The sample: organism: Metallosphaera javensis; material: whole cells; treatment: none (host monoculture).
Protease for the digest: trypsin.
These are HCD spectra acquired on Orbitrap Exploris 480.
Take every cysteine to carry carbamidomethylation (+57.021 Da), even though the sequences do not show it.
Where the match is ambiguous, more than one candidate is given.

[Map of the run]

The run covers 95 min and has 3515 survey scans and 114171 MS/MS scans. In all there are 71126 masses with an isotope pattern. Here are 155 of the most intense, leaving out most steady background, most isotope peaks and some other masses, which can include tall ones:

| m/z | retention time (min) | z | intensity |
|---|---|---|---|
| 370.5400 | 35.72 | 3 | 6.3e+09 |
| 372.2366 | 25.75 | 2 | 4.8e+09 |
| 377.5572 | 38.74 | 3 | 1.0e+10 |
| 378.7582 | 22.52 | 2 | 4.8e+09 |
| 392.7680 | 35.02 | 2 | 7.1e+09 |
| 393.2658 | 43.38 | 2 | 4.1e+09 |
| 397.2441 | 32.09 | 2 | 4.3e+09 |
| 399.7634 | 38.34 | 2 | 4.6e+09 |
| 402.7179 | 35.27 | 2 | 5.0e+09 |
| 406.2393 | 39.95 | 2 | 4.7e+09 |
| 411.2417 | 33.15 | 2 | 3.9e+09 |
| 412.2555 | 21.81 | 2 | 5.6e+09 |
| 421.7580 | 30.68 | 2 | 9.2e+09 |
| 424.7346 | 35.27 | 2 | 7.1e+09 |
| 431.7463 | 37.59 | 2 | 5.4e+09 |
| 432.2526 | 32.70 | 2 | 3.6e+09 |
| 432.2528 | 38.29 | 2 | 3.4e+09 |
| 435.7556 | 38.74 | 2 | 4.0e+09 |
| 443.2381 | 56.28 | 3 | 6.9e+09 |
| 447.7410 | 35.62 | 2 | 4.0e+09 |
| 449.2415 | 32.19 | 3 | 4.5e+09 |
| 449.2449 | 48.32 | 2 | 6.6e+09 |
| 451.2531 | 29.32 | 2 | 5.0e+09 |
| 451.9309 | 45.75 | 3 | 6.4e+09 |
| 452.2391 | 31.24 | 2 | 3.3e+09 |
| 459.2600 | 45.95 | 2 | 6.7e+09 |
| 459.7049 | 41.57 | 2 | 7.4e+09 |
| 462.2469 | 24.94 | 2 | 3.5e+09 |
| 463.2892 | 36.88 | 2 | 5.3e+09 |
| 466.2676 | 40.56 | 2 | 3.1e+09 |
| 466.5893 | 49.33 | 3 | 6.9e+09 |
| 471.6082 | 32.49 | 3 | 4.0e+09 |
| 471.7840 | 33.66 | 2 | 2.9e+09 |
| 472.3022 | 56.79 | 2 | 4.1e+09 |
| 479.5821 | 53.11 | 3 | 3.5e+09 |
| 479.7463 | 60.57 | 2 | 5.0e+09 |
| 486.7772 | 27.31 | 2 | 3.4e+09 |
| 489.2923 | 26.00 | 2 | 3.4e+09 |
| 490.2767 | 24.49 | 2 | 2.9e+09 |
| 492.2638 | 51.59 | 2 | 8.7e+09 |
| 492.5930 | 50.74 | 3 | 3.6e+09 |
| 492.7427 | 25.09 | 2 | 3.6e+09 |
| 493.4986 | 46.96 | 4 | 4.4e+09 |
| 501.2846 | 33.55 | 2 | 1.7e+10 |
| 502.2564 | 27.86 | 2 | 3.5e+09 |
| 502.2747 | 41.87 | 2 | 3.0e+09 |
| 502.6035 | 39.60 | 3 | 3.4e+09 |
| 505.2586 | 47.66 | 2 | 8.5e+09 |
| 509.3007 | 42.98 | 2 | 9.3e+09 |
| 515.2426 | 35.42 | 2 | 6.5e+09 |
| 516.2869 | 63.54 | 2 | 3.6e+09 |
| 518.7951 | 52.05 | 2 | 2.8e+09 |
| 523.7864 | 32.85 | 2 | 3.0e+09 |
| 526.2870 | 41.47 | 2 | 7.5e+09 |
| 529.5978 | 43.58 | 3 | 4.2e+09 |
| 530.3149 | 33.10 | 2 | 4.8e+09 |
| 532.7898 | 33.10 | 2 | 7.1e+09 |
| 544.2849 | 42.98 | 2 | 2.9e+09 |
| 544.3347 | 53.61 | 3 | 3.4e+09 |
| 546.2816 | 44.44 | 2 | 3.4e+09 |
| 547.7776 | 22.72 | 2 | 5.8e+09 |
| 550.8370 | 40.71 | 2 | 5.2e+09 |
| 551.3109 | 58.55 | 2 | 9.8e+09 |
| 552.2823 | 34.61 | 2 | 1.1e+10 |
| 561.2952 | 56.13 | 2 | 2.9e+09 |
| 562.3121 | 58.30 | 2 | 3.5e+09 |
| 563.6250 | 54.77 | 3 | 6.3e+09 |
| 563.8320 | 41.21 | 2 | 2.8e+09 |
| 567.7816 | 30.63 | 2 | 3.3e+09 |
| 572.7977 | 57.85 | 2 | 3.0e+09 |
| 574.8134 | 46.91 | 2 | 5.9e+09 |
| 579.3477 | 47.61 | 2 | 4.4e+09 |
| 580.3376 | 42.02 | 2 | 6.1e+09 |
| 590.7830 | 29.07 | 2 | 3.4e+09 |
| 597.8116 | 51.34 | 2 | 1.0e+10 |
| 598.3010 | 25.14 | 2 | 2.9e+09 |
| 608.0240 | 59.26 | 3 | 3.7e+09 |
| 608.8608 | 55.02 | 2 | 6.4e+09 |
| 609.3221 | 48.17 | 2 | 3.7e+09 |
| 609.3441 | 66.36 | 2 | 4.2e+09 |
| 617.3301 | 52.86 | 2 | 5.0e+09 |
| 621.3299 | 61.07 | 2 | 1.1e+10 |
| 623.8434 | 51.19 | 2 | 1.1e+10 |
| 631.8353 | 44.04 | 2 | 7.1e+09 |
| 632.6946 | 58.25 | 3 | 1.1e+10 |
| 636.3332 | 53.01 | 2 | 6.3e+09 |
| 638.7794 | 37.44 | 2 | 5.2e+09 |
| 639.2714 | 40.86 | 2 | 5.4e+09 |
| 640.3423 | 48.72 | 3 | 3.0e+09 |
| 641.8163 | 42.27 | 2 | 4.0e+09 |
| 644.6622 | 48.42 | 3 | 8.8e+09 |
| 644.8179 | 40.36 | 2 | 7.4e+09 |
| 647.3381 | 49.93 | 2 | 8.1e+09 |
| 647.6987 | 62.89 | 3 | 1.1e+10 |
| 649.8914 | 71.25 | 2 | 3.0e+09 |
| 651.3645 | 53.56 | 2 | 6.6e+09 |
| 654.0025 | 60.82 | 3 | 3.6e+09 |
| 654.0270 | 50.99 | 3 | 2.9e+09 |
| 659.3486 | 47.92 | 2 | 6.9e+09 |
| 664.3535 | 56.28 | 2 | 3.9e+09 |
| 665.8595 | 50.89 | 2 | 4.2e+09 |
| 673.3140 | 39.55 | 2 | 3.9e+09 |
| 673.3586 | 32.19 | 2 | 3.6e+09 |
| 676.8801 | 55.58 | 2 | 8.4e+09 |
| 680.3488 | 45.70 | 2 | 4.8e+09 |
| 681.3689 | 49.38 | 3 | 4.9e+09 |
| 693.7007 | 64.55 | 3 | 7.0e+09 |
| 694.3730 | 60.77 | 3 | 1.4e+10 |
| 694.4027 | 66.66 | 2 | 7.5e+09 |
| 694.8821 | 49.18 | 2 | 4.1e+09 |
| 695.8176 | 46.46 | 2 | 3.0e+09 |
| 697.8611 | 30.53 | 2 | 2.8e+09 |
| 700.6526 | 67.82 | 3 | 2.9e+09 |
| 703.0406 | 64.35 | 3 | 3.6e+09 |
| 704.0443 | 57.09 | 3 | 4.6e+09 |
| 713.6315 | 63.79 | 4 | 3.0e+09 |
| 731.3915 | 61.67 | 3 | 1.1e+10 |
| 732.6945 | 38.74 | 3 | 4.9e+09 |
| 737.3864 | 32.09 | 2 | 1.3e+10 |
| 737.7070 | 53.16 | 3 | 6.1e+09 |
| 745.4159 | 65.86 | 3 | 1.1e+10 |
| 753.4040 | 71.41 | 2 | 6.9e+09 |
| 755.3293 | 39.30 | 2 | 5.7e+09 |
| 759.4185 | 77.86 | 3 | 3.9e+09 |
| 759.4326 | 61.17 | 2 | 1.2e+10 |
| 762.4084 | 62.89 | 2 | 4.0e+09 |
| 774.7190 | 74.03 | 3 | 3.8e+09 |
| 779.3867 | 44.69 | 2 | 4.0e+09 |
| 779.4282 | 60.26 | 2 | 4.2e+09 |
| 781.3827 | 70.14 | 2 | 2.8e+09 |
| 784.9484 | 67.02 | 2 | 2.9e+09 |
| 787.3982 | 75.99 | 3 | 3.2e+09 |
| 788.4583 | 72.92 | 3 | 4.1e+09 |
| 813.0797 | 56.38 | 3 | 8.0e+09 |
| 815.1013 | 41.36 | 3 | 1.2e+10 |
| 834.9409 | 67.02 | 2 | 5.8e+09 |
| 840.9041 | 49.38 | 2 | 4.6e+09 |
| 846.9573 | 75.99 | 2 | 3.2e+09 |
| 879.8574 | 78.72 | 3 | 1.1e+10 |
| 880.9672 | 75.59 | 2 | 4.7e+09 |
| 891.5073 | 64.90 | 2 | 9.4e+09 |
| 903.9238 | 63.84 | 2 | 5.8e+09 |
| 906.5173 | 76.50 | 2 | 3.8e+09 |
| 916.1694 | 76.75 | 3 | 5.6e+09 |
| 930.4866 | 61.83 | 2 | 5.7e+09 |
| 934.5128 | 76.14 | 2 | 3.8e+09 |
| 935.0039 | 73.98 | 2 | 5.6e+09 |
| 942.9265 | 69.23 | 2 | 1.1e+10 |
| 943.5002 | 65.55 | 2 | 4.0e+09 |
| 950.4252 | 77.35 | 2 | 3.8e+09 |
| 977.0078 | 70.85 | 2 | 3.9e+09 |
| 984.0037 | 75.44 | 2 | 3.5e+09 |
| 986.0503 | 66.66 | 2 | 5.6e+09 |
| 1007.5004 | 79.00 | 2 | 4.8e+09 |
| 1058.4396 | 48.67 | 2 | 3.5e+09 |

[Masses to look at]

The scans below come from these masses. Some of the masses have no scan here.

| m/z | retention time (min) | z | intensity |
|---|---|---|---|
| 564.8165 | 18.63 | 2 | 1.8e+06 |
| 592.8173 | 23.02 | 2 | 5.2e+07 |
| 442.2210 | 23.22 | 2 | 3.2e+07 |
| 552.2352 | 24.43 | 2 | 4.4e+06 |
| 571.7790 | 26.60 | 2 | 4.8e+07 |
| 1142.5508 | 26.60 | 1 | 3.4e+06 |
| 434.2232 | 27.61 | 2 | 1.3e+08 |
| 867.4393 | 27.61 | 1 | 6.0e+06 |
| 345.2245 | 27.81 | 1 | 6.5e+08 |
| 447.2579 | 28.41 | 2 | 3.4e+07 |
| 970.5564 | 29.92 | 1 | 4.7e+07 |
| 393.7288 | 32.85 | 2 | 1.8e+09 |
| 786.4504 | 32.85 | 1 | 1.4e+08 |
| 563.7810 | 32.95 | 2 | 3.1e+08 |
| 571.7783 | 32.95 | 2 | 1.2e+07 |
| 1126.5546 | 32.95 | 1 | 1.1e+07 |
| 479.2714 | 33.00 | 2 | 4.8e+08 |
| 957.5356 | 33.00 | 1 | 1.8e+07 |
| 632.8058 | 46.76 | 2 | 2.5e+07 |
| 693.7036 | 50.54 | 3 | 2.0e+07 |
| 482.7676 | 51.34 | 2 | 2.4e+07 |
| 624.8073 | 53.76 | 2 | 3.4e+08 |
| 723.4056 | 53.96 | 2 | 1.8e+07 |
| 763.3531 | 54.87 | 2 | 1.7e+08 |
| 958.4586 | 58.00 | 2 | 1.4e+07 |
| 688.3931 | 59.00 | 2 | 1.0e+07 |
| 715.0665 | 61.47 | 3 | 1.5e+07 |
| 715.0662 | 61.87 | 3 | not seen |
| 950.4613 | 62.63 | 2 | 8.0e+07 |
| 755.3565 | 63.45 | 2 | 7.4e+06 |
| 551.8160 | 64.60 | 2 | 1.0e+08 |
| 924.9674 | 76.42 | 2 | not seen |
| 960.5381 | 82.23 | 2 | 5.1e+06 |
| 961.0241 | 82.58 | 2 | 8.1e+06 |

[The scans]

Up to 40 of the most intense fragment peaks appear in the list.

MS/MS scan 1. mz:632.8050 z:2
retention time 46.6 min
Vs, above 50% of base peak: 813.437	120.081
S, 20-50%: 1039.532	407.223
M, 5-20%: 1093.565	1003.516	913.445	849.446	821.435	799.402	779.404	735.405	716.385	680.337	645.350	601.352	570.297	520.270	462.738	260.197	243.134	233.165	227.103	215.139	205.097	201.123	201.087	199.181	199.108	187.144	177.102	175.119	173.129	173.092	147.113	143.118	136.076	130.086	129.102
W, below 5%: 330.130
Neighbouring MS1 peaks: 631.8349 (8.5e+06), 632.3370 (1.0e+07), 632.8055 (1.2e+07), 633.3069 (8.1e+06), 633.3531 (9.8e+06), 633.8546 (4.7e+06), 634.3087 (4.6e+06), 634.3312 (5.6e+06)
Call: FGFNTQYM(+15.99)LK (fairly confident)
Interpreted peaks: 147.113 = y1; 260.197 = y2; 570.297 = y4; 799.402 = y6; 913.445 = y7; 205.097 = b2; 129.102 = y1-H2O; 130.086 = y1-NH3; 735.405 = y6-CH4SO; 849.446 = y7-CH4SO; 177.102 = a2; 120.081 = imm. F; 136.076 = imm. Y

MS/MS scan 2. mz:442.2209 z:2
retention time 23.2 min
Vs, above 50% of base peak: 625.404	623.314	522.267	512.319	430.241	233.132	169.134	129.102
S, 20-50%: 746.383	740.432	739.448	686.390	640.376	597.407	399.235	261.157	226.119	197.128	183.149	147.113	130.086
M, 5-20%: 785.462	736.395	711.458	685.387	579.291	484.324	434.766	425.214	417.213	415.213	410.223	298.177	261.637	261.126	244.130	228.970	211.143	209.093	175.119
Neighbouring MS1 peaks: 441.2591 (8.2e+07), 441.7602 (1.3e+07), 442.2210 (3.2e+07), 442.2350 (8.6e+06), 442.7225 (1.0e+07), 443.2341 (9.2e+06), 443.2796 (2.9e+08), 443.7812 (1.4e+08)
Call: M(+15.99)ITPSYR (confident)
Interpreted peaks: 175.119 = y1; 425.214 = y3; 522.267 = y4; 261.637 = y4^2+; 623.314 = y5; 736.395 = y6; 261.126 = b2; 197.128 = b2-CH4SO; 298.177 = b3-CH4SO; 233.132 = a2; 410.223 = parent-CH4SO^2+

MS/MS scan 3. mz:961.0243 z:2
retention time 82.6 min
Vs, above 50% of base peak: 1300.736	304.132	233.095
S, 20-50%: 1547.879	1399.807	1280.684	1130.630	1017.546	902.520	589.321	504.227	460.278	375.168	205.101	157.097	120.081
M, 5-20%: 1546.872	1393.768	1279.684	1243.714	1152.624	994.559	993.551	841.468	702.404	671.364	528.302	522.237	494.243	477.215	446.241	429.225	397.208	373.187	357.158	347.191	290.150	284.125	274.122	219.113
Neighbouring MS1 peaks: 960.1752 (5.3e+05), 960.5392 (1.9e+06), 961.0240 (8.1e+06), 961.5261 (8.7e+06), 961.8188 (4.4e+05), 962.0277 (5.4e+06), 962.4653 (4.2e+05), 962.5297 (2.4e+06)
Call: DVSLLIQ(+0.98)SAGFLSVMLAR (doubtful)
Interpreted peaks: 993.551 = y9; 1280.684 = y12; 1393.768 = y13; 528.302 = b5; 284.125 = b3-H2O; 397.208 = b4-H2O; 120.081 = imm. F; 994.559 = y9 13C

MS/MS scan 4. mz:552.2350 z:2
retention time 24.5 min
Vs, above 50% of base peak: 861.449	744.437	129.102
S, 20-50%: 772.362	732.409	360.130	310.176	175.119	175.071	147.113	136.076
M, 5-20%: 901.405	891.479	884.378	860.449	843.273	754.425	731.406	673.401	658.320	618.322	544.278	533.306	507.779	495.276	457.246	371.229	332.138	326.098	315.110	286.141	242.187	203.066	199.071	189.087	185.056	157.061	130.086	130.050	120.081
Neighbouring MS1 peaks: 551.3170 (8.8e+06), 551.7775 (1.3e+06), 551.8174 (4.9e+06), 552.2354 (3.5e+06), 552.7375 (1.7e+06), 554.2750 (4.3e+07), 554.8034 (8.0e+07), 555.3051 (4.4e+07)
Call: DSENNSFYK (confident)
Interpreted peaks: 147.113 = y1; 310.176 = y2; 457.246 = y3; 544.278 = y4; 658.320 = y5; 772.362 = y6; 901.405 = y7; 203.066 = b2; 129.102 = y1-H2O; 130.086 = y1-NH3; 884.378 = y7-NH3; 185.056 = b2-H2O; 175.071 = a2; 120.081 = imm. F; 136.076 = imm. Y

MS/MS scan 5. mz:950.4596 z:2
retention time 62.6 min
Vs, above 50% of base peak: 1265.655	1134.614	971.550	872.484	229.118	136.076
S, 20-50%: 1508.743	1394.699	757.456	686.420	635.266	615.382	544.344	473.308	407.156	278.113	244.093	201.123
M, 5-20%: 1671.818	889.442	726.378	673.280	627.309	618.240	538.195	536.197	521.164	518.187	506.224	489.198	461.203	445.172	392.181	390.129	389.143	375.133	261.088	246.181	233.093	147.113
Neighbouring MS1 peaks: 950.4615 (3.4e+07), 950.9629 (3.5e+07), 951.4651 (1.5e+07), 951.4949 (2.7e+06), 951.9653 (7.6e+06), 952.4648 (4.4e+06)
Call: VEYNEMYVDAAAANLVK (confident)
Interpreted peaks: 147.113 = y1; 246.181 = y2; 473.308 = y4; 544.344 = y5; 615.382 = y6; 686.420 = y7; 757.456 = y8; 872.484 = y9; 971.550 = y10; 1134.614 = y11; 1265.655 = y12; 1394.699 = y13; 1508.743 = y14; 1671.818 = y15; 229.118 = b2; 392.181 = b3; 506.224 = b4; 635.266 = b5; 489.198 = b4-NH3; 618.240 = b5-NH3; 201.123 = a2; 244.093 = int(NE); 261.088 = int(EM); 278.113 = int(YN); 375.133 = int(NEM); 389.143 = int(EYN-H2O); 407.156 = int(EYN); 536.197 = int(EYNE); 538.195 = int(YNEM); 136.076 = imm. Y

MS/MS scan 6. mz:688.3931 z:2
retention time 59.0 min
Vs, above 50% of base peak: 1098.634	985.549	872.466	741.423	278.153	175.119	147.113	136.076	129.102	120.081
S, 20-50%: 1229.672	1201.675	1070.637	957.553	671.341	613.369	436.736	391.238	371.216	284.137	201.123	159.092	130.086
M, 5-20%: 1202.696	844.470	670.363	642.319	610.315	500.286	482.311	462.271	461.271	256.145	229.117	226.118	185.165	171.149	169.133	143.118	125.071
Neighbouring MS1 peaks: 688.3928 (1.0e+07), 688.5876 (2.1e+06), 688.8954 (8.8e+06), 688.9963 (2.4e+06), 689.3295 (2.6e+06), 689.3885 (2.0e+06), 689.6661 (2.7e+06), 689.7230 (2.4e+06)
Call: RTEILQMLLMK (confident)
Interpreted peaks: 147.113 = y1; 278.153 = y2; 391.238 = y3; 500.286 = b4; 613.369 = b5; 741.423 = b6; 371.216 = b6^2+; 872.466 = b7; 436.736 = b7^2+; 985.549 = b8; 1098.634 = b9; 1229.672 = b10; 129.102 = y1-H2O; 130.086 = y1-NH3; 1201.675 = y10-H2O; 844.470 = a7; 957.553 = a8; 1070.637 = a9

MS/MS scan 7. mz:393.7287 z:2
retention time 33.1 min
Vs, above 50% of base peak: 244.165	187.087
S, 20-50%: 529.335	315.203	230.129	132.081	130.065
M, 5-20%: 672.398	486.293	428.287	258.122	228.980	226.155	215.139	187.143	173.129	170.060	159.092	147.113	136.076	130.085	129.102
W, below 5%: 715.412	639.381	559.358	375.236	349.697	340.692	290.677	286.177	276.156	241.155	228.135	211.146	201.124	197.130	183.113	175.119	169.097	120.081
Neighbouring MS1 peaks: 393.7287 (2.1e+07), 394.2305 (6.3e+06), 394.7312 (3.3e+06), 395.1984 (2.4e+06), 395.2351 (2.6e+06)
Call: AWTLAPK (confident)
Interpreted peaks: 147.113 = y1; 244.165 = y2; 315.203 = y3; 428.287 = y4; 529.335 = y5; 715.412 = y6; 258.122 = b2; 129.102 = y1-H2O; 130.085 = y1-NH3; 226.155 = y2-H2O; 349.697 = y6-NH3^2+; 230.129 = a2; 169.097 = int(AP); 187.143 = int(TL-CO); 197.130 = int(TL-H2O); 215.139 = int(TL); 286.177 = int(TLA); 159.092 = imm. W

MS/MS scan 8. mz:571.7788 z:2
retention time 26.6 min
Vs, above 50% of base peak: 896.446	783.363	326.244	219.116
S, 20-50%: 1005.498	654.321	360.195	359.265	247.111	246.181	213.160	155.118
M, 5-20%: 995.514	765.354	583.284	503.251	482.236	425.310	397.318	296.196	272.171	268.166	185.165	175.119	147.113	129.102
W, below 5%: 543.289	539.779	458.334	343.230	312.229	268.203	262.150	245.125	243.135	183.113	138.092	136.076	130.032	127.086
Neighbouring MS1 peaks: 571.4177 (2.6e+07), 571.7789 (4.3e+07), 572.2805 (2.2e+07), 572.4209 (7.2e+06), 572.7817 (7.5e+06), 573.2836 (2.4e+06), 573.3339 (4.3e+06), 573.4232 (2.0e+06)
Call: M(+15.99)VIEATGYSR (confident)
Interpreted peaks: 175.119 = y1; 262.150 = y2; 482.236 = y4; 583.284 = y5; 654.321 = y6; 783.363 = y7; 896.446 = y8; 995.514 = y9; 247.111 = b2; 360.195 = b3; 245.125 = y2-NH3; 765.354 = y7-H2O; 183.113 = b2-CH4SO; 296.196 = b3-CH4SO; 219.116 = a2; 539.779 = parent-CH4SO^2+; 185.165 = int(VI-CO); 213.160 = int(VI); 243.135 = int(IE); 136.076 = imm. Y

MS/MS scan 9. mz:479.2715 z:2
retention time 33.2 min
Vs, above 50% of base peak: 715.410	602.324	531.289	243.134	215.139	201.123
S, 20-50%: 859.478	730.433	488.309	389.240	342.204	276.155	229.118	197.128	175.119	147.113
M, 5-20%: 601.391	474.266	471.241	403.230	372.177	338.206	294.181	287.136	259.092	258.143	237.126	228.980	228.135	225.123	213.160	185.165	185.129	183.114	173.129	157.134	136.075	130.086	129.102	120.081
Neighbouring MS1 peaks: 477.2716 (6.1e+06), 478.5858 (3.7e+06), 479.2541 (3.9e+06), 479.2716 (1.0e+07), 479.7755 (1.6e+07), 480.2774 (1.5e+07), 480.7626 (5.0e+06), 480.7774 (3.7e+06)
Call: ELLAGAVER (confident)
Interpreted peaks: 175.119 = y1; 403.230 = y3; 474.266 = y4; 531.289 = y5; 602.324 = y6; 715.410 = y7; 243.134 = b2; 287.136 = y2-NH3; 225.123 = b2-H2O; 338.206 = b3-H2O; 215.139 = a2; 157.134 = int(LA-CO); 185.129 = int(LA); 201.123 = int(VE-CO); 228.135 = int(GAV); 229.118 = int(VE)

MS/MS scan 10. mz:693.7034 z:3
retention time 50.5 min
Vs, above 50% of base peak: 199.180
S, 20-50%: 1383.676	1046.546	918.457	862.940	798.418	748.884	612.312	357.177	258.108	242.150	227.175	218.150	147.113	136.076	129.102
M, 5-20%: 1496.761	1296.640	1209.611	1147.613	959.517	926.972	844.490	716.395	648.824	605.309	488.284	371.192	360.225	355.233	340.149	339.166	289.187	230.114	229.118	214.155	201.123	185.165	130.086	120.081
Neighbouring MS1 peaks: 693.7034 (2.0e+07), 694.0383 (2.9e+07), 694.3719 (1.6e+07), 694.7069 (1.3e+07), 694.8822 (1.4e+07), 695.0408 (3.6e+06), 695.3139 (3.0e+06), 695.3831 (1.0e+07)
Call: LLQEVISSYSDKDIQAAAK (confident)
Interpreted peaks: 147.113 = y1; 218.150 = y2; 289.187 = y3; 360.225 = y4; 488.284 = y5; 716.395 = y7; 844.490 = y8; 959.517 = y9; 1046.546 = y10; 1209.611 = y11; 605.309 = y11^2+; 1296.640 = y12; 648.824 = y12^2+; 1383.676 = y13; 1496.761 = y14; 748.884 = y14^2+; 798.418 = y15^2+; 862.940 = y16^2+; 926.972 = y17^2+; 227.175 = b2; 355.233 = b3; 129.102 = y1-H2O; 130.086 = y1-NH3; 201.123 = y2-NH3; 918.457 = y17-NH3^2+; 199.180 = a2; 214.155 = int(LQ-CO); 229.118 = int(EV); 230.114 = int(QE-CO); 242.150 = int(LQ); 258.108 = int(QE); 339.166 = int(QEV-H2O); 357.177 = int(QEV); 371.192 = int(LQE); 136.076 = imm. Y

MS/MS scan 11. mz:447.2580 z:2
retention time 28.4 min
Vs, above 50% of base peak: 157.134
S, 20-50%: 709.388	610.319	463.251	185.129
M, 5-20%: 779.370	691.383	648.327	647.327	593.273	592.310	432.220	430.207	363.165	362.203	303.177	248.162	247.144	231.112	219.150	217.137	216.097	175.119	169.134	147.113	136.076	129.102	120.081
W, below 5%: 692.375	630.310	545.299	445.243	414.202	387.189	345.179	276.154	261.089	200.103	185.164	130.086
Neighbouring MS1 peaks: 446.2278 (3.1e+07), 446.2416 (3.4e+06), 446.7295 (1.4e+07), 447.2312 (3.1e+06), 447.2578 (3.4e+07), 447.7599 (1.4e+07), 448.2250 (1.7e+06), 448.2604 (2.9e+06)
Call: AIVFTNTK (confident)
Interpreted peaks: 147.113 = y1; 248.162 = y2; 362.203 = y3; 463.251 = y4; 610.319 = y5; 709.388 = y6; 185.129 = b2; 129.102 = y1-H2O; 130.086 = y1-NH3; 345.179 = y3-NH3; 445.243 = y4-H2O; 592.310 = y5-H2O; 691.383 = y6-H2O; 157.134 = a2; 216.097 = int(TN); 219.150 = int(VF-CO); 247.144 = int(VF); 363.165 = int(FTN); 120.081 = imm. F

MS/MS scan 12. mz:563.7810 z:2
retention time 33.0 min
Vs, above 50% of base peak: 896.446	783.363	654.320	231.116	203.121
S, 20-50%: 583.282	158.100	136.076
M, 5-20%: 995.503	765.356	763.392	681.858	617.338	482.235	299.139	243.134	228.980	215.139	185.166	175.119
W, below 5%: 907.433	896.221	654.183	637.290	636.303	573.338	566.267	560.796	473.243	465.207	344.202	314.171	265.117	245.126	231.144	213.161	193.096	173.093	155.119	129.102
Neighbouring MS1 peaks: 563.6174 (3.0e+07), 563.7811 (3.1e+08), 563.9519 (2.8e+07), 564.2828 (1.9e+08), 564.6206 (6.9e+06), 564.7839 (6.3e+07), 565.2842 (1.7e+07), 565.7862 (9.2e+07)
Compared with scan 8, this peptide measures about 16.00 Da lighter. Recurring here: scan 8's y1, y4, y5, y6, y7 and y8. Moved by the same mass: scan 8's b2 to 231.116, b3 to 344.202.
Call: MVIEATGYSR (confident)
Interpreted peaks: 175.119 = y1; 482.235 = y4; 583.282 = y5; 654.320 = y6; 783.363 = y7; 896.446 = y8; 231.116 = b2; 344.202 = b3; 473.243 = b4; 245.126 = y2-NH3; 465.207 = y4-NH3; 636.303 = y6-H2O; 637.290 = y6-NH3; 765.356 = y7-H2O; 203.121 = a2; 173.093 = int(AT); 185.166 = int(VI-CO); 213.161 = int(VI); 215.139 = int(IE-CO); 243.134 = int(IE); 314.171 = int(IEA); 136.076 = imm. Y

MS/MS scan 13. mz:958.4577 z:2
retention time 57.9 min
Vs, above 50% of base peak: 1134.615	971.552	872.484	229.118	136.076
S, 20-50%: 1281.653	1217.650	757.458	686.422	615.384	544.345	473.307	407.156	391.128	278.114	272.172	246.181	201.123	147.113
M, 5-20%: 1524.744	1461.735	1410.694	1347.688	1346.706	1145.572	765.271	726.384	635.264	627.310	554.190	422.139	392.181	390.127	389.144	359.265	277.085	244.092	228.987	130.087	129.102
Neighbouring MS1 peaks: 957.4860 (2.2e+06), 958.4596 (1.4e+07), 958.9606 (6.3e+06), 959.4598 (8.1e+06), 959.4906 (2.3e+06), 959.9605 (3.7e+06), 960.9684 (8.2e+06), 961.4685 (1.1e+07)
Compared with scan 5, this peptide measures about 16.00 Da heavier. The peaks in common include that scan's y4, y5, y6, y7, y8, y9, y10 and y11. Moved by the same mass: that scan's y12 to 1281.653, y13 to 1410.694, y14 to 1524.744.
Call: VEYNEM(+15.99)YVDAAAANLVK (confident)
Interpreted peaks: 147.113 = y1; 246.181 = y2; 359.265 = y3; 473.307 = y4; 544.345 = y5; 615.384 = y6; 686.422 = y7; 757.458 = y8; 872.484 = y9; 971.552 = y10; 1134.615 = y11; 1281.653 = y12; 1410.694 = y13; 1524.744 = y14; 229.118 = b2; 392.181 = b3; 635.264 = b5; 129.102 = y1-H2O; 130.087 = y1-NH3; 1217.650 = y12-CH4SO; 765.271 = b6-NH3; 201.123 = a2; 244.092 = int(NE); 277.085 = int(EM(+15.99)); 278.114 = int(YN); 389.144 = int(EYN-H2O); 391.128 = int(NEM(+15.99)); 407.156 = int(EYN); 554.190 = int(YNEM(+15.99)); 136.076 = imm. Y

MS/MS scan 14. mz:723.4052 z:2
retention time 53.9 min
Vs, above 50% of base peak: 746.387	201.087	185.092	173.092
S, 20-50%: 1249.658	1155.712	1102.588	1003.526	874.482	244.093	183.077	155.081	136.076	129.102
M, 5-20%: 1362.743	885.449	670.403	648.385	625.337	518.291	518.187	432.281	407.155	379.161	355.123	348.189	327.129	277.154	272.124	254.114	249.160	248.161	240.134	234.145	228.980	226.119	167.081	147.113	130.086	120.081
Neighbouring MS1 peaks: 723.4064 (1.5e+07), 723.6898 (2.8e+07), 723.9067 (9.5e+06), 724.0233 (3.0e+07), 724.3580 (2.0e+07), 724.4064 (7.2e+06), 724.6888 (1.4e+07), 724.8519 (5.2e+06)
Call: unidentified

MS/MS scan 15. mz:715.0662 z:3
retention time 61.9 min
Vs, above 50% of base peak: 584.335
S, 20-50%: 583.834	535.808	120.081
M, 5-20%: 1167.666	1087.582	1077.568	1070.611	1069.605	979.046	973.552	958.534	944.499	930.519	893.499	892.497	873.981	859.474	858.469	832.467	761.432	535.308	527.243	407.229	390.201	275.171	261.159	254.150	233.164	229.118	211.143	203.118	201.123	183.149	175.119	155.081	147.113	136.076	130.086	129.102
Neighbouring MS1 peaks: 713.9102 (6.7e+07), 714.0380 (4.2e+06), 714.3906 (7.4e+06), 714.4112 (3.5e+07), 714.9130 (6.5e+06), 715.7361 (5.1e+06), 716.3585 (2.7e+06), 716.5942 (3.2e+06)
Call: VSPLGENRFELSTGIIIAAR (tentative)
Interpreted peaks: 175.119 = y1; 873.981 = y16^2+; 930.519 = y17^2+; 979.046 = y18^2+; 120.081 = imm. F

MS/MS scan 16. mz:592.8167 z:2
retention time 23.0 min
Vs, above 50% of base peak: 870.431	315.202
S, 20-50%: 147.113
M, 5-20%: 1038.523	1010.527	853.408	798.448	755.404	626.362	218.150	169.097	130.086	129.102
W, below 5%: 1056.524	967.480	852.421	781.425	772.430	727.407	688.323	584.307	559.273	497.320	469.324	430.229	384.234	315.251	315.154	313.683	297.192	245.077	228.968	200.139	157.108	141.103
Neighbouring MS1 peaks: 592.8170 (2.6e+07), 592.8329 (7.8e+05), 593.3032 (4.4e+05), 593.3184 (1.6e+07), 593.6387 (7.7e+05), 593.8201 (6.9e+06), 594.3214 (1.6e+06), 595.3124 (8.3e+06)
Call: RINIEEDPAK (confident)
Interpreted peaks: 147.113 = y1; 218.150 = y2; 315.202 = y3; 430.229 = y4; 559.273 = y5; 384.234 = b3; 497.320 = b4; 626.362 = b5; 313.683 = b5^2+; 755.404 = b6; 870.431 = b7; 967.480 = b8; 1038.523 = b9; 129.102 = y1-H2O; 130.086 = y1-NH3; 200.139 = y2-H2O; 297.192 = y3-H2O; 852.421 = b7-H2O; 853.408 = b7-NH3; 469.324 = a4; 727.407 = a6; 1010.527 = a9; 584.307 = parent-NH3^2+; 141.103 = int(PA-CO); 169.097 = int(PA); 245.077 = int(ED)

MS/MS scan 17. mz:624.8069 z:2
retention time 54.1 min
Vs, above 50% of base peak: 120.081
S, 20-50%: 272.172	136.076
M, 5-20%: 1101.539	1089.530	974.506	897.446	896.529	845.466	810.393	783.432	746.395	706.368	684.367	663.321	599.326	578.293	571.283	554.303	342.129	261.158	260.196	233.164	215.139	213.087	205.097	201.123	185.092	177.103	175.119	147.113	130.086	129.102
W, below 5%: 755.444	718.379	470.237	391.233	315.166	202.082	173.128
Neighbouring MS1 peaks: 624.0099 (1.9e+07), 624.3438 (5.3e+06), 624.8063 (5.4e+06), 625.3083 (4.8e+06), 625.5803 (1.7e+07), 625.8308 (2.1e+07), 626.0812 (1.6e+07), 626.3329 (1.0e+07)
Against scan 1, the neutral mass is about 16.00 Da lighter. The peaks in common include scan 1's b2, y1 and y2. Moved by the same mass: scan 1's y4 to 554.303, y7 to 897.446.
Call: FGFNTQYMLK (fairly confident)
Interpreted peaks: 147.113 = y1; 260.196 = y2; 391.233 = y3; 554.303 = y4; 897.446 = y7; 1101.539 = y9; 205.097 = b2; 129.102 = y1-H2O; 130.086 = y1-NH3; 177.103 = a2; 120.081 = imm. F; 136.076 = imm. Y

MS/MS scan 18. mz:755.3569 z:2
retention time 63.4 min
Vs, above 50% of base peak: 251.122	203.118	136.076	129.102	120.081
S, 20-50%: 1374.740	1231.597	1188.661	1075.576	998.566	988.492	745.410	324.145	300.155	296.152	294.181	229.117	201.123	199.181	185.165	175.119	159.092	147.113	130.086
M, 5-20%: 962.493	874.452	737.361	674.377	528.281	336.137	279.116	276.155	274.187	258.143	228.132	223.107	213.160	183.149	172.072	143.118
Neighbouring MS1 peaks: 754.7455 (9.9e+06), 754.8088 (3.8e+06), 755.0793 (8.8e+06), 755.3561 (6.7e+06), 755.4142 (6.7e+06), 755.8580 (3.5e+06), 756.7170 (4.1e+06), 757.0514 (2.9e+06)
Call: FMGWNEAADLVEK (confident)
Interpreted peaks: 147.113 = y1; 276.155 = y2; 674.377 = y6; 745.410 = y7; 874.452 = y8; 988.492 = y9; 1231.597 = y11; 279.116 = b2; 336.137 = b3; 129.102 = y1-H2O; 130.086 = y1-NH3; 258.143 = y2-H2O; 251.122 = a2; 300.155 = int(ADL); 120.081 = imm. F; 159.092 = imm. W

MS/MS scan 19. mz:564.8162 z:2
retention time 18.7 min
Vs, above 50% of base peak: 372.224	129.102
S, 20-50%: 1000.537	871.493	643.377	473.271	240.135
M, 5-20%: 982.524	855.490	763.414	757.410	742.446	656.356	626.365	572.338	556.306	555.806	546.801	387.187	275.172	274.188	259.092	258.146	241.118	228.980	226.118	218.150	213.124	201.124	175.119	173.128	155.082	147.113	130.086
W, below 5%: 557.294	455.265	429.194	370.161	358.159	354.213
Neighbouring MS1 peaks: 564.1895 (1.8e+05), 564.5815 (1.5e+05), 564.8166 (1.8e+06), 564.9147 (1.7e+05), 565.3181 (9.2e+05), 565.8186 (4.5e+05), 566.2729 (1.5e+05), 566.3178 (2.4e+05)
Call: KEEVAVTPGAK (confident)
Interpreted peaks: 147.113 = y1; 218.150 = y2; 275.172 = y3; 372.224 = y4; 473.271 = y5; 572.338 = y6; 643.377 = y7; 742.446 = y8; 871.493 = y9; 1000.537 = y10; 258.146 = b2; 387.187 = b3; 557.294 = b5; 656.356 = b6; 757.410 = b7; 982.524 = b10; 129.102 = y1-H2O; 130.086 = y1-NH3; 201.124 = y2-NH3; 354.213 = y4-H2O; 455.265 = y5-H2O; 240.135 = b2-H2O; 241.118 = b2-NH3; 370.161 = b3-NH3; 555.806 = parent-H2O^2+; 556.306 = parent-NH3^2+; 155.082 = int(PG); 226.118 = int(PGA); 259.092 = int(EE); 358.159 = int(EEV)

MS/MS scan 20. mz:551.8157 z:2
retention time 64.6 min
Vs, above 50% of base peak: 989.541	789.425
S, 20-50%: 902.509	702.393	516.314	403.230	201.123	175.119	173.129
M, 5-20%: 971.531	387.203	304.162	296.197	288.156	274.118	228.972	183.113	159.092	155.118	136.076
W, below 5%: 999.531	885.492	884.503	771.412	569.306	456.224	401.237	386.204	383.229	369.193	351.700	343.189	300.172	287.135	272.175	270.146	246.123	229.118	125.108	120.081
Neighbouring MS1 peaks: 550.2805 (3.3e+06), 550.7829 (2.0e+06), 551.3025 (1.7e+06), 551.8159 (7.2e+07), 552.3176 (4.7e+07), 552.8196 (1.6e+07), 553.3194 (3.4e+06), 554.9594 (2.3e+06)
Call: LSLSWLVER (confident)
Interpreted peaks: 175.119 = y1; 304.162 = y2; 403.230 = y3; 516.314 = y4; 702.393 = y5; 351.700 = y5^2+; 789.425 = y6; 902.509 = y7; 989.541 = y8; 201.123 = b2; 401.237 = b4; 287.135 = y2-NH3; 386.204 = y3-NH3; 343.189 = y5-NH3^2+; 771.412 = y6-H2O; 884.503 = y7-H2O; 971.531 = y8-H2O; 183.113 = b2-H2O; 296.197 = b3-H2O; 383.229 = b4-H2O; 569.306 = b5-H2O; 173.129 = a2; 229.118 = int(VE); 246.123 = int(SW-CO); 270.146 = int(SLS-H2O); 272.175 = int(WL-CO); 274.118 = int(SW); 288.156 = int(SLS); 300.172 = int(WL); 369.193 = int(LSW-H2O); 387.203 = int(LSW); 159.092 = imm. W

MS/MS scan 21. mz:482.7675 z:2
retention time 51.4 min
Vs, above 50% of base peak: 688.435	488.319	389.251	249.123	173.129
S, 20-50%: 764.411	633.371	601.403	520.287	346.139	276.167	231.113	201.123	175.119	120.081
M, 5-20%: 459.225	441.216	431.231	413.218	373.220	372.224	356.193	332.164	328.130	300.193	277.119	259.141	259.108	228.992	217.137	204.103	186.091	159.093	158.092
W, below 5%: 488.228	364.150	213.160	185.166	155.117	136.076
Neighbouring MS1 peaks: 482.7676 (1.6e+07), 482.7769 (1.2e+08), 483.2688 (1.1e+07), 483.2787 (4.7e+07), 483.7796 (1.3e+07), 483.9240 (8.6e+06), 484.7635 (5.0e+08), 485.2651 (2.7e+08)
Call: SLMIFPTR (confident)
Interpreted peaks: 175.119 = y1; 276.167 = y2; 373.220 = y3; 520.287 = y4; 633.371 = y5; 764.411 = y6; 201.123 = b2; 332.164 = b3; 158.092 = y1-NH3; 259.141 = y2-NH3; 356.193 = y3-NH3; 173.129 = a2; 120.081 = imm. F

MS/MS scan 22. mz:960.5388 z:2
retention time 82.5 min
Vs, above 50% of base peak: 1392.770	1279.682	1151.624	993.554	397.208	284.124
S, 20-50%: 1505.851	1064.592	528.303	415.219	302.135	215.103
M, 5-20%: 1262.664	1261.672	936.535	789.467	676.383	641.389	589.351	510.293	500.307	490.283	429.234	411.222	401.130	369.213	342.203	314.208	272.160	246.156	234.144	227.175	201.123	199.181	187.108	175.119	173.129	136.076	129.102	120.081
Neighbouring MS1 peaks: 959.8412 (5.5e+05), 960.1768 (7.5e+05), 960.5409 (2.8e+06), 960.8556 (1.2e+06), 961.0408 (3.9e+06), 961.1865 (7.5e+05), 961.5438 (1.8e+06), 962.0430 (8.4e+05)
Call: DVSLLIQSAGFLSVMLAR (confident)
Interpreted peaks: 175.119 = y1; 246.156 = y2; 490.283 = y4; 589.351 = y5; 676.383 = y6; 789.467 = y7; 936.535 = y8; 993.554 = y9; 1064.592 = y10; 1151.624 = y11; 1279.682 = y12; 1392.770 = y13; 1505.851 = y14; 215.103 = b2; 302.135 = b3; 415.219 = b4; 528.303 = b5; 641.389 = b6; 1261.672 = y12-H2O; 1262.664 = y12-NH3; 284.124 = b3-H2O; 397.208 = b4-H2O; 510.293 = b5-H2O; 187.108 = a2; 500.307 = a5; 173.129 = int(SL-CO); 199.181 = int(LL-CO); 201.123 = int(SL); 227.175 = int(LL); 314.208 = int(SLL); 120.081 = imm. F

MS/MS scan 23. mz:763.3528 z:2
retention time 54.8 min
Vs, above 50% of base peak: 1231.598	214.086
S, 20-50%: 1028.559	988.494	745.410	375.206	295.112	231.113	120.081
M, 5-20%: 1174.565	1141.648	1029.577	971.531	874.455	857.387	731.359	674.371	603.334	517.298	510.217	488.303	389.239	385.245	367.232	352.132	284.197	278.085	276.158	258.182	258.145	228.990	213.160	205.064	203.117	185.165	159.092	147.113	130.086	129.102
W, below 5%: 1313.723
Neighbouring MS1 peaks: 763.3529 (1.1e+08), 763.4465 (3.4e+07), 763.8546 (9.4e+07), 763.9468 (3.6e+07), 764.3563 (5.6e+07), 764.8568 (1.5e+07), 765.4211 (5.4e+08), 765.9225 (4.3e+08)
Compared with scan 18, the neutral mass is about 15.99 Da heavier. Recurring here: that scan's y1, y2, y6, y7, y8, y9 and y11. Moved by the same mass: scan 18's b2 to 295.112, b3 to 352.132.
Call: FM(+15.99)GWNEAADLVEK (confident)
Interpreted peaks: 147.113 = y1; 276.158 = y2; 488.303 = y4; 603.334 = y5; 674.371 = y6; 745.410 = y7; 874.455 = y8; 988.494 = y9; 1174.565 = y10; 1231.598 = y11; 295.112 = b2; 352.132 = b3; 129.102 = y1-H2O; 130.086 = y1-NH3; 258.145 = y2-H2O; 231.113 = b2-CH4SO; 731.359 = parent-CH4SO^2+; 185.165 = int(LV-CO); 205.064 = int(M(+15.99)G); 213.160 = int(LV); 120.081 = imm. F; 159.092 = imm. W

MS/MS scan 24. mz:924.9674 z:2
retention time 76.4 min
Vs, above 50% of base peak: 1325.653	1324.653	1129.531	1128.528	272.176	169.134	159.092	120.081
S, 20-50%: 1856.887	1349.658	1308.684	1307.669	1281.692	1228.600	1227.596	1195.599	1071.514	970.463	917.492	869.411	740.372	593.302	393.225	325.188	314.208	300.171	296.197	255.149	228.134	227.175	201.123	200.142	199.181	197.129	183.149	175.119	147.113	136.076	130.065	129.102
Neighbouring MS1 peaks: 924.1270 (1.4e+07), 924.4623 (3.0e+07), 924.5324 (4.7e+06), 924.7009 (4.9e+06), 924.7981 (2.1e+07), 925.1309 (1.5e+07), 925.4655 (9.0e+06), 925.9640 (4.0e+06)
Call: ASDIINELDMMGIISAR (doubtful)
Interpreted peaks: 175.119 = y1; 1349.658 = y12

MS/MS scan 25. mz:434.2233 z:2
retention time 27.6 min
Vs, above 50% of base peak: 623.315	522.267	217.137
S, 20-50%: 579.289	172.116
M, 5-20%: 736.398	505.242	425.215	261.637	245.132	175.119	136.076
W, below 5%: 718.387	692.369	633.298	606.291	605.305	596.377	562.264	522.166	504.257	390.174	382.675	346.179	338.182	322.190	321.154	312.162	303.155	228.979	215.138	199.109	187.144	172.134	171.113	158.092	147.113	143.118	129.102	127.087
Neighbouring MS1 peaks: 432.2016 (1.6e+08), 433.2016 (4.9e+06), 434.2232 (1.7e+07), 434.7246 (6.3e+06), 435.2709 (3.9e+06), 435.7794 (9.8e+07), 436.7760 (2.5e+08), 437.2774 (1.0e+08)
Relative to scan 2, the neutral mass is about 16.00 Da lighter. Shared peaks include that scan's y1, y3, y4, y4^2+, y5 and y6. Moved by the same mass: scan 2's b2 to 245.132.
Call: MITPSYR (confident)
Interpreted peaks: 175.119 = y1; 338.182 = y2; 425.215 = y3; 522.267 = y4; 261.637 = y4^2+; 623.315 = y5; 312.162 = y5^2+; 736.398 = y6; 245.132 = b2; 346.179 = b3; 158.092 = y1-NH3; 321.154 = y2-NH3; 504.257 = y4-H2O; 505.242 = y4-NH3; 605.305 = y5-H2O; 606.291 = y5-NH3; 303.155 = y5-H2O^2+; 718.387 = y6-H2O; 217.137 = a2; 171.113 = int(TP-CO); 187.144 = int(IT-CO); 199.109 = int(TP); 215.138 = int(IT); 136.076 = imm. Y

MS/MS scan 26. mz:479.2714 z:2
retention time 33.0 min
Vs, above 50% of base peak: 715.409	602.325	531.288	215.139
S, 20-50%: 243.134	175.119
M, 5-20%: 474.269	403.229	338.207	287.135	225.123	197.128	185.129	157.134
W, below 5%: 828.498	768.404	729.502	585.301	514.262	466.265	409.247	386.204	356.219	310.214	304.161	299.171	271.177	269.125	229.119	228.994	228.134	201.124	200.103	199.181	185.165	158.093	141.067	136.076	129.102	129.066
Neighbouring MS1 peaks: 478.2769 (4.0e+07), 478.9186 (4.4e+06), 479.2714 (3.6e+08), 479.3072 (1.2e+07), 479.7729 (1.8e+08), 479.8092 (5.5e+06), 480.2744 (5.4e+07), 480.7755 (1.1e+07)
The same precursor as scan 9 and at about the same time. Shared peaks include scan 9's b2, y1, y3, y4, y5, y6 and y7.
Call: ELLAGAVER (confident)
Interpreted peaks: 175.119 = y1; 304.161 = y2; 403.229 = y3; 474.269 = y4; 531.288 = y5; 602.325 = y6; 715.409 = y7; 828.498 = y8; 243.134 = b2; 356.219 = b3; 158.093 = y1-NH3; 287.135 = y2-NH3; 386.204 = y3-NH3; 514.262 = y5-NH3; 585.301 = y6-NH3; 225.123 = b2-H2O; 338.207 = b3-H2O; 409.247 = b4-H2O; 466.265 = b5-H2O; 215.139 = a2; 129.066 = int(AG); 157.134 = int(LA-CO); 185.129 = int(LA); 200.103 = int(AGA); 201.124 = int(VE-CO); 228.134 = int(GAV); 229.119 = int(VE); 299.171 = int(AGAV)

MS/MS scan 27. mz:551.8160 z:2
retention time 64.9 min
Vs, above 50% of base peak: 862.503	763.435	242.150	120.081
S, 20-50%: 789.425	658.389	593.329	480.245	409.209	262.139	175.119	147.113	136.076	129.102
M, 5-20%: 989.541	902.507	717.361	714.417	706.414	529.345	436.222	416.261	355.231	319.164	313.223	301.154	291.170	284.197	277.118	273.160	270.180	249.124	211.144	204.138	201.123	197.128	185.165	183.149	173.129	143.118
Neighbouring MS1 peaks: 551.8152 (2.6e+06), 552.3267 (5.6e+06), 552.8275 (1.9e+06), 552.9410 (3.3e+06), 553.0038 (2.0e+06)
The same precursor as scan 20 and at about the same time. Shared peaks include that scan's b2, y1, y6, y7 and y8.
Call: LSLSWLVER (fairly confident)
Interpreted peaks: 175.119 = y1; 789.425 = y6; 902.507 = y7; 989.541 = y8; 201.123 = b2; 173.129 = a2

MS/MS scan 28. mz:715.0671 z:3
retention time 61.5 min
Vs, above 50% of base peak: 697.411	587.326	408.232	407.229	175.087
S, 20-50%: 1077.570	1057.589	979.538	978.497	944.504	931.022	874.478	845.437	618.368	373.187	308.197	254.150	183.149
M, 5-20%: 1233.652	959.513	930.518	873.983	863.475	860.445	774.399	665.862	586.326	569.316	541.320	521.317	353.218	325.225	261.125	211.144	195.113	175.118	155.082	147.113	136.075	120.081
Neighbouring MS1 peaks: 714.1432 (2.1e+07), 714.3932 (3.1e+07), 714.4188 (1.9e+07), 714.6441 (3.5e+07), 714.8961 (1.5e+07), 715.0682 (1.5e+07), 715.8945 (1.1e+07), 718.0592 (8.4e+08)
Call: VSPLGENRFELSTGIIIAAR (tentative)
Interpreted peaks: 175.118 = y1; 873.983 = y16^2+; 930.518 = y17^2+; 120.081 = imm. F; 874.478 = y16^2+ 13C; 931.022 = y17^2+ 13C

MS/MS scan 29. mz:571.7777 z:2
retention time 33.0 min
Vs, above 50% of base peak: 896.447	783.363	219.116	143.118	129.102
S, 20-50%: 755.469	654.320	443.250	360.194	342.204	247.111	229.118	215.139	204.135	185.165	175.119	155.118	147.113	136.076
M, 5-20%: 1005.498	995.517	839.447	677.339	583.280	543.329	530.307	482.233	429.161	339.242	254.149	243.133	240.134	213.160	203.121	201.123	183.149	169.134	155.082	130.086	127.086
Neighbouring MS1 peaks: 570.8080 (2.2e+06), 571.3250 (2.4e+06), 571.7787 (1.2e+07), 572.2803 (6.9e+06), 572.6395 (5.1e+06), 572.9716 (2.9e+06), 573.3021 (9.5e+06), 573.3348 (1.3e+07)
Same precursor as scan 8, but 6 min later. Shared peaks include scan 8's b3, y1, y4, y5, y6, y7, y8 and y9.
Call: M(+15.99)VIEATGYSR (confident)
Interpreted peaks: 175.119 = y1; 482.233 = y4; 583.280 = y5; 654.320 = y6; 783.363 = y7; 896.447 = y8; 995.517 = y9; 247.111 = b2; 360.194 = b3; 219.116 = a2; 185.165 = int(VI-CO); 213.160 = int(VI); 215.139 = int(IE-CO); 243.133 = int(IE); 342.204 = int(VIE); 136.076 = imm. Y

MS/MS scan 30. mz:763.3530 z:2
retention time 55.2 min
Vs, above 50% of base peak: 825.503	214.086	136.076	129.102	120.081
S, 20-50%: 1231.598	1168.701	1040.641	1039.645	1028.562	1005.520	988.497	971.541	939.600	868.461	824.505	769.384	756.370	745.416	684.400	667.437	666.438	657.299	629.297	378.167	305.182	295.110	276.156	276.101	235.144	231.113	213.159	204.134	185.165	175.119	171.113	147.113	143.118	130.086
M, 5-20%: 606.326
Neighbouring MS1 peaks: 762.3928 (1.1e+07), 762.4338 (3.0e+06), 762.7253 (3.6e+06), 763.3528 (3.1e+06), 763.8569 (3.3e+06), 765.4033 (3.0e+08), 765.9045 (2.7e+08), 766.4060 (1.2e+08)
Same precursor as scan 23 and at about the same time. The peaks in common include scan 23's b2, y1, y2, y7, y9 and y11.
Call: FM(+15.99)GWNEAADLVEK (fairly confident)
Interpreted peaks: 147.113 = y1; 276.156 = y2; 745.416 = y7; 988.497 = y9; 1231.598 = y11; 295.110 = b2; 129.102 = y1-H2O; 130.086 = y1-NH3; 231.113 = b2-CH4SO; 120.081 = imm. F

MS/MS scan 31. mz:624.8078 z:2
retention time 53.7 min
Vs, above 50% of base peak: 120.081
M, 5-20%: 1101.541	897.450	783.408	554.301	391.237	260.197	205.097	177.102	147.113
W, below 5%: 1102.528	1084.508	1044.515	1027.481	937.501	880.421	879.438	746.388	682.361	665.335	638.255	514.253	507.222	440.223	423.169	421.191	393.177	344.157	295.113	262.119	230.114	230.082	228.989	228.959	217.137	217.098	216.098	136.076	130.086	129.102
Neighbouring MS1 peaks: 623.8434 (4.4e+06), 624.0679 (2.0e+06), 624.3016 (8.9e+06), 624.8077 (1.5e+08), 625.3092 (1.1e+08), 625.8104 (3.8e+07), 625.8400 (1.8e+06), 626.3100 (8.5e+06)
The same precursor as scan 17 and at about the same time. The peaks in common include scan 17's b2, y1, y2, y3, y4, y7 and y9.
Call: FGFNTQYMLK (confident)
Interpreted peaks: 147.113 = y1; 260.197 = y2; 391.237 = y3; 554.301 = y4; 682.361 = y5; 783.408 = y6; 897.450 = y7; 1044.515 = y8; 1101.541 = y9; 205.097 = b2; 129.102 = y1-H2O; 130.086 = y1-NH3; 665.335 = y5-NH3; 879.438 = y7-H2O; 880.421 = y7-NH3; 440.223 = y7-H2O^2+; 514.253 = y8-NH3^2+; 177.102 = a2; 216.098 = int(NT); 230.114 = int(TQ); 262.119 = int(FN); 295.113 = int(YM); 344.157 = int(NTQ); 393.177 = int(TQY); 423.169 = int(QYM); 507.222 = int(NTQY); 120.081 = imm. F; 136.076 = imm. Y

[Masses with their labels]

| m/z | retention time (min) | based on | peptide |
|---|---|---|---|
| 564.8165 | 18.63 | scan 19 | KEEVAVTPGAK |
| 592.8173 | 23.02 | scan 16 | RINIEEDPAK |
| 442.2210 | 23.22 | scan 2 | M(+15.99)ITPSYR |
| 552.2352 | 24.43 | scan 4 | DSENNSFYK |
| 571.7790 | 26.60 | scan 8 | M(+15.99)VIEATGYSR |
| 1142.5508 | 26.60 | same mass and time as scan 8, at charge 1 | M(+15.99)VIEATGYSR |
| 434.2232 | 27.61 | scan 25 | MITPSYR |
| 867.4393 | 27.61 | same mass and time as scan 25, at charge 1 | MITPSYR |
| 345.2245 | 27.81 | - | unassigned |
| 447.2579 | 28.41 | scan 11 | AIVFTNTK |
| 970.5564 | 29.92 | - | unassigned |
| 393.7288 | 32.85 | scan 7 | AWTLAPK |
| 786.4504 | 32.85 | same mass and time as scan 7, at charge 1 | AWTLAPK |
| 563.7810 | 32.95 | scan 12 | MVIEATGYSR |
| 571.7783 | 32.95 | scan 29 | M(+15.99)VIEATGYSR |
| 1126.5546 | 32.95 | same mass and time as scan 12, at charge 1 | MVIEATGYSR |
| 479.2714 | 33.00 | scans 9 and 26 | ELLAGAVER |
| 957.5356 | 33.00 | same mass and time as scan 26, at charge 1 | ELLAGAVER |
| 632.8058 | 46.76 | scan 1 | FGFNTQYM(+15.99)LK |
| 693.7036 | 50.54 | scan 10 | LLQEVISSYSDKDIQAAAK |
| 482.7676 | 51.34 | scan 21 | SLMIFPTR |
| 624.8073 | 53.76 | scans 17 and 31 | FGFNTQYMLK |
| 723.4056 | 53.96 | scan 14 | unassigned |
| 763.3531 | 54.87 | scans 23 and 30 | FM(+15.99)GWNEAADLVEK |
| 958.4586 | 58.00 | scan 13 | VEYNEM(+15.99)YVDAAAANLVK |
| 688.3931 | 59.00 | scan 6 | RTEILQMLLMK |
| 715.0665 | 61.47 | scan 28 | VSPLGENRFELSTGIIIAAR (uncertain) |
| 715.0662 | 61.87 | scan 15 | VSPLGENRFELSTGIIIAAR (uncertain) |
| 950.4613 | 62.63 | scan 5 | VEYNEMYVDAAAANLVK |
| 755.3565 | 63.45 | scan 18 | FMGWNEAADLVEK |
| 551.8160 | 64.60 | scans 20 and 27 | LSLSWLVER |
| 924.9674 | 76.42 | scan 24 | ASDIINELDMMGIISAR (only a guess) |
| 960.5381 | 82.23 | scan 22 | DVSLLIQSAGFLSVMLAR |
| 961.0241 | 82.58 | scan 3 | DVSLLIQ(+0.98)SAGFLSVMLAR (only a guess) |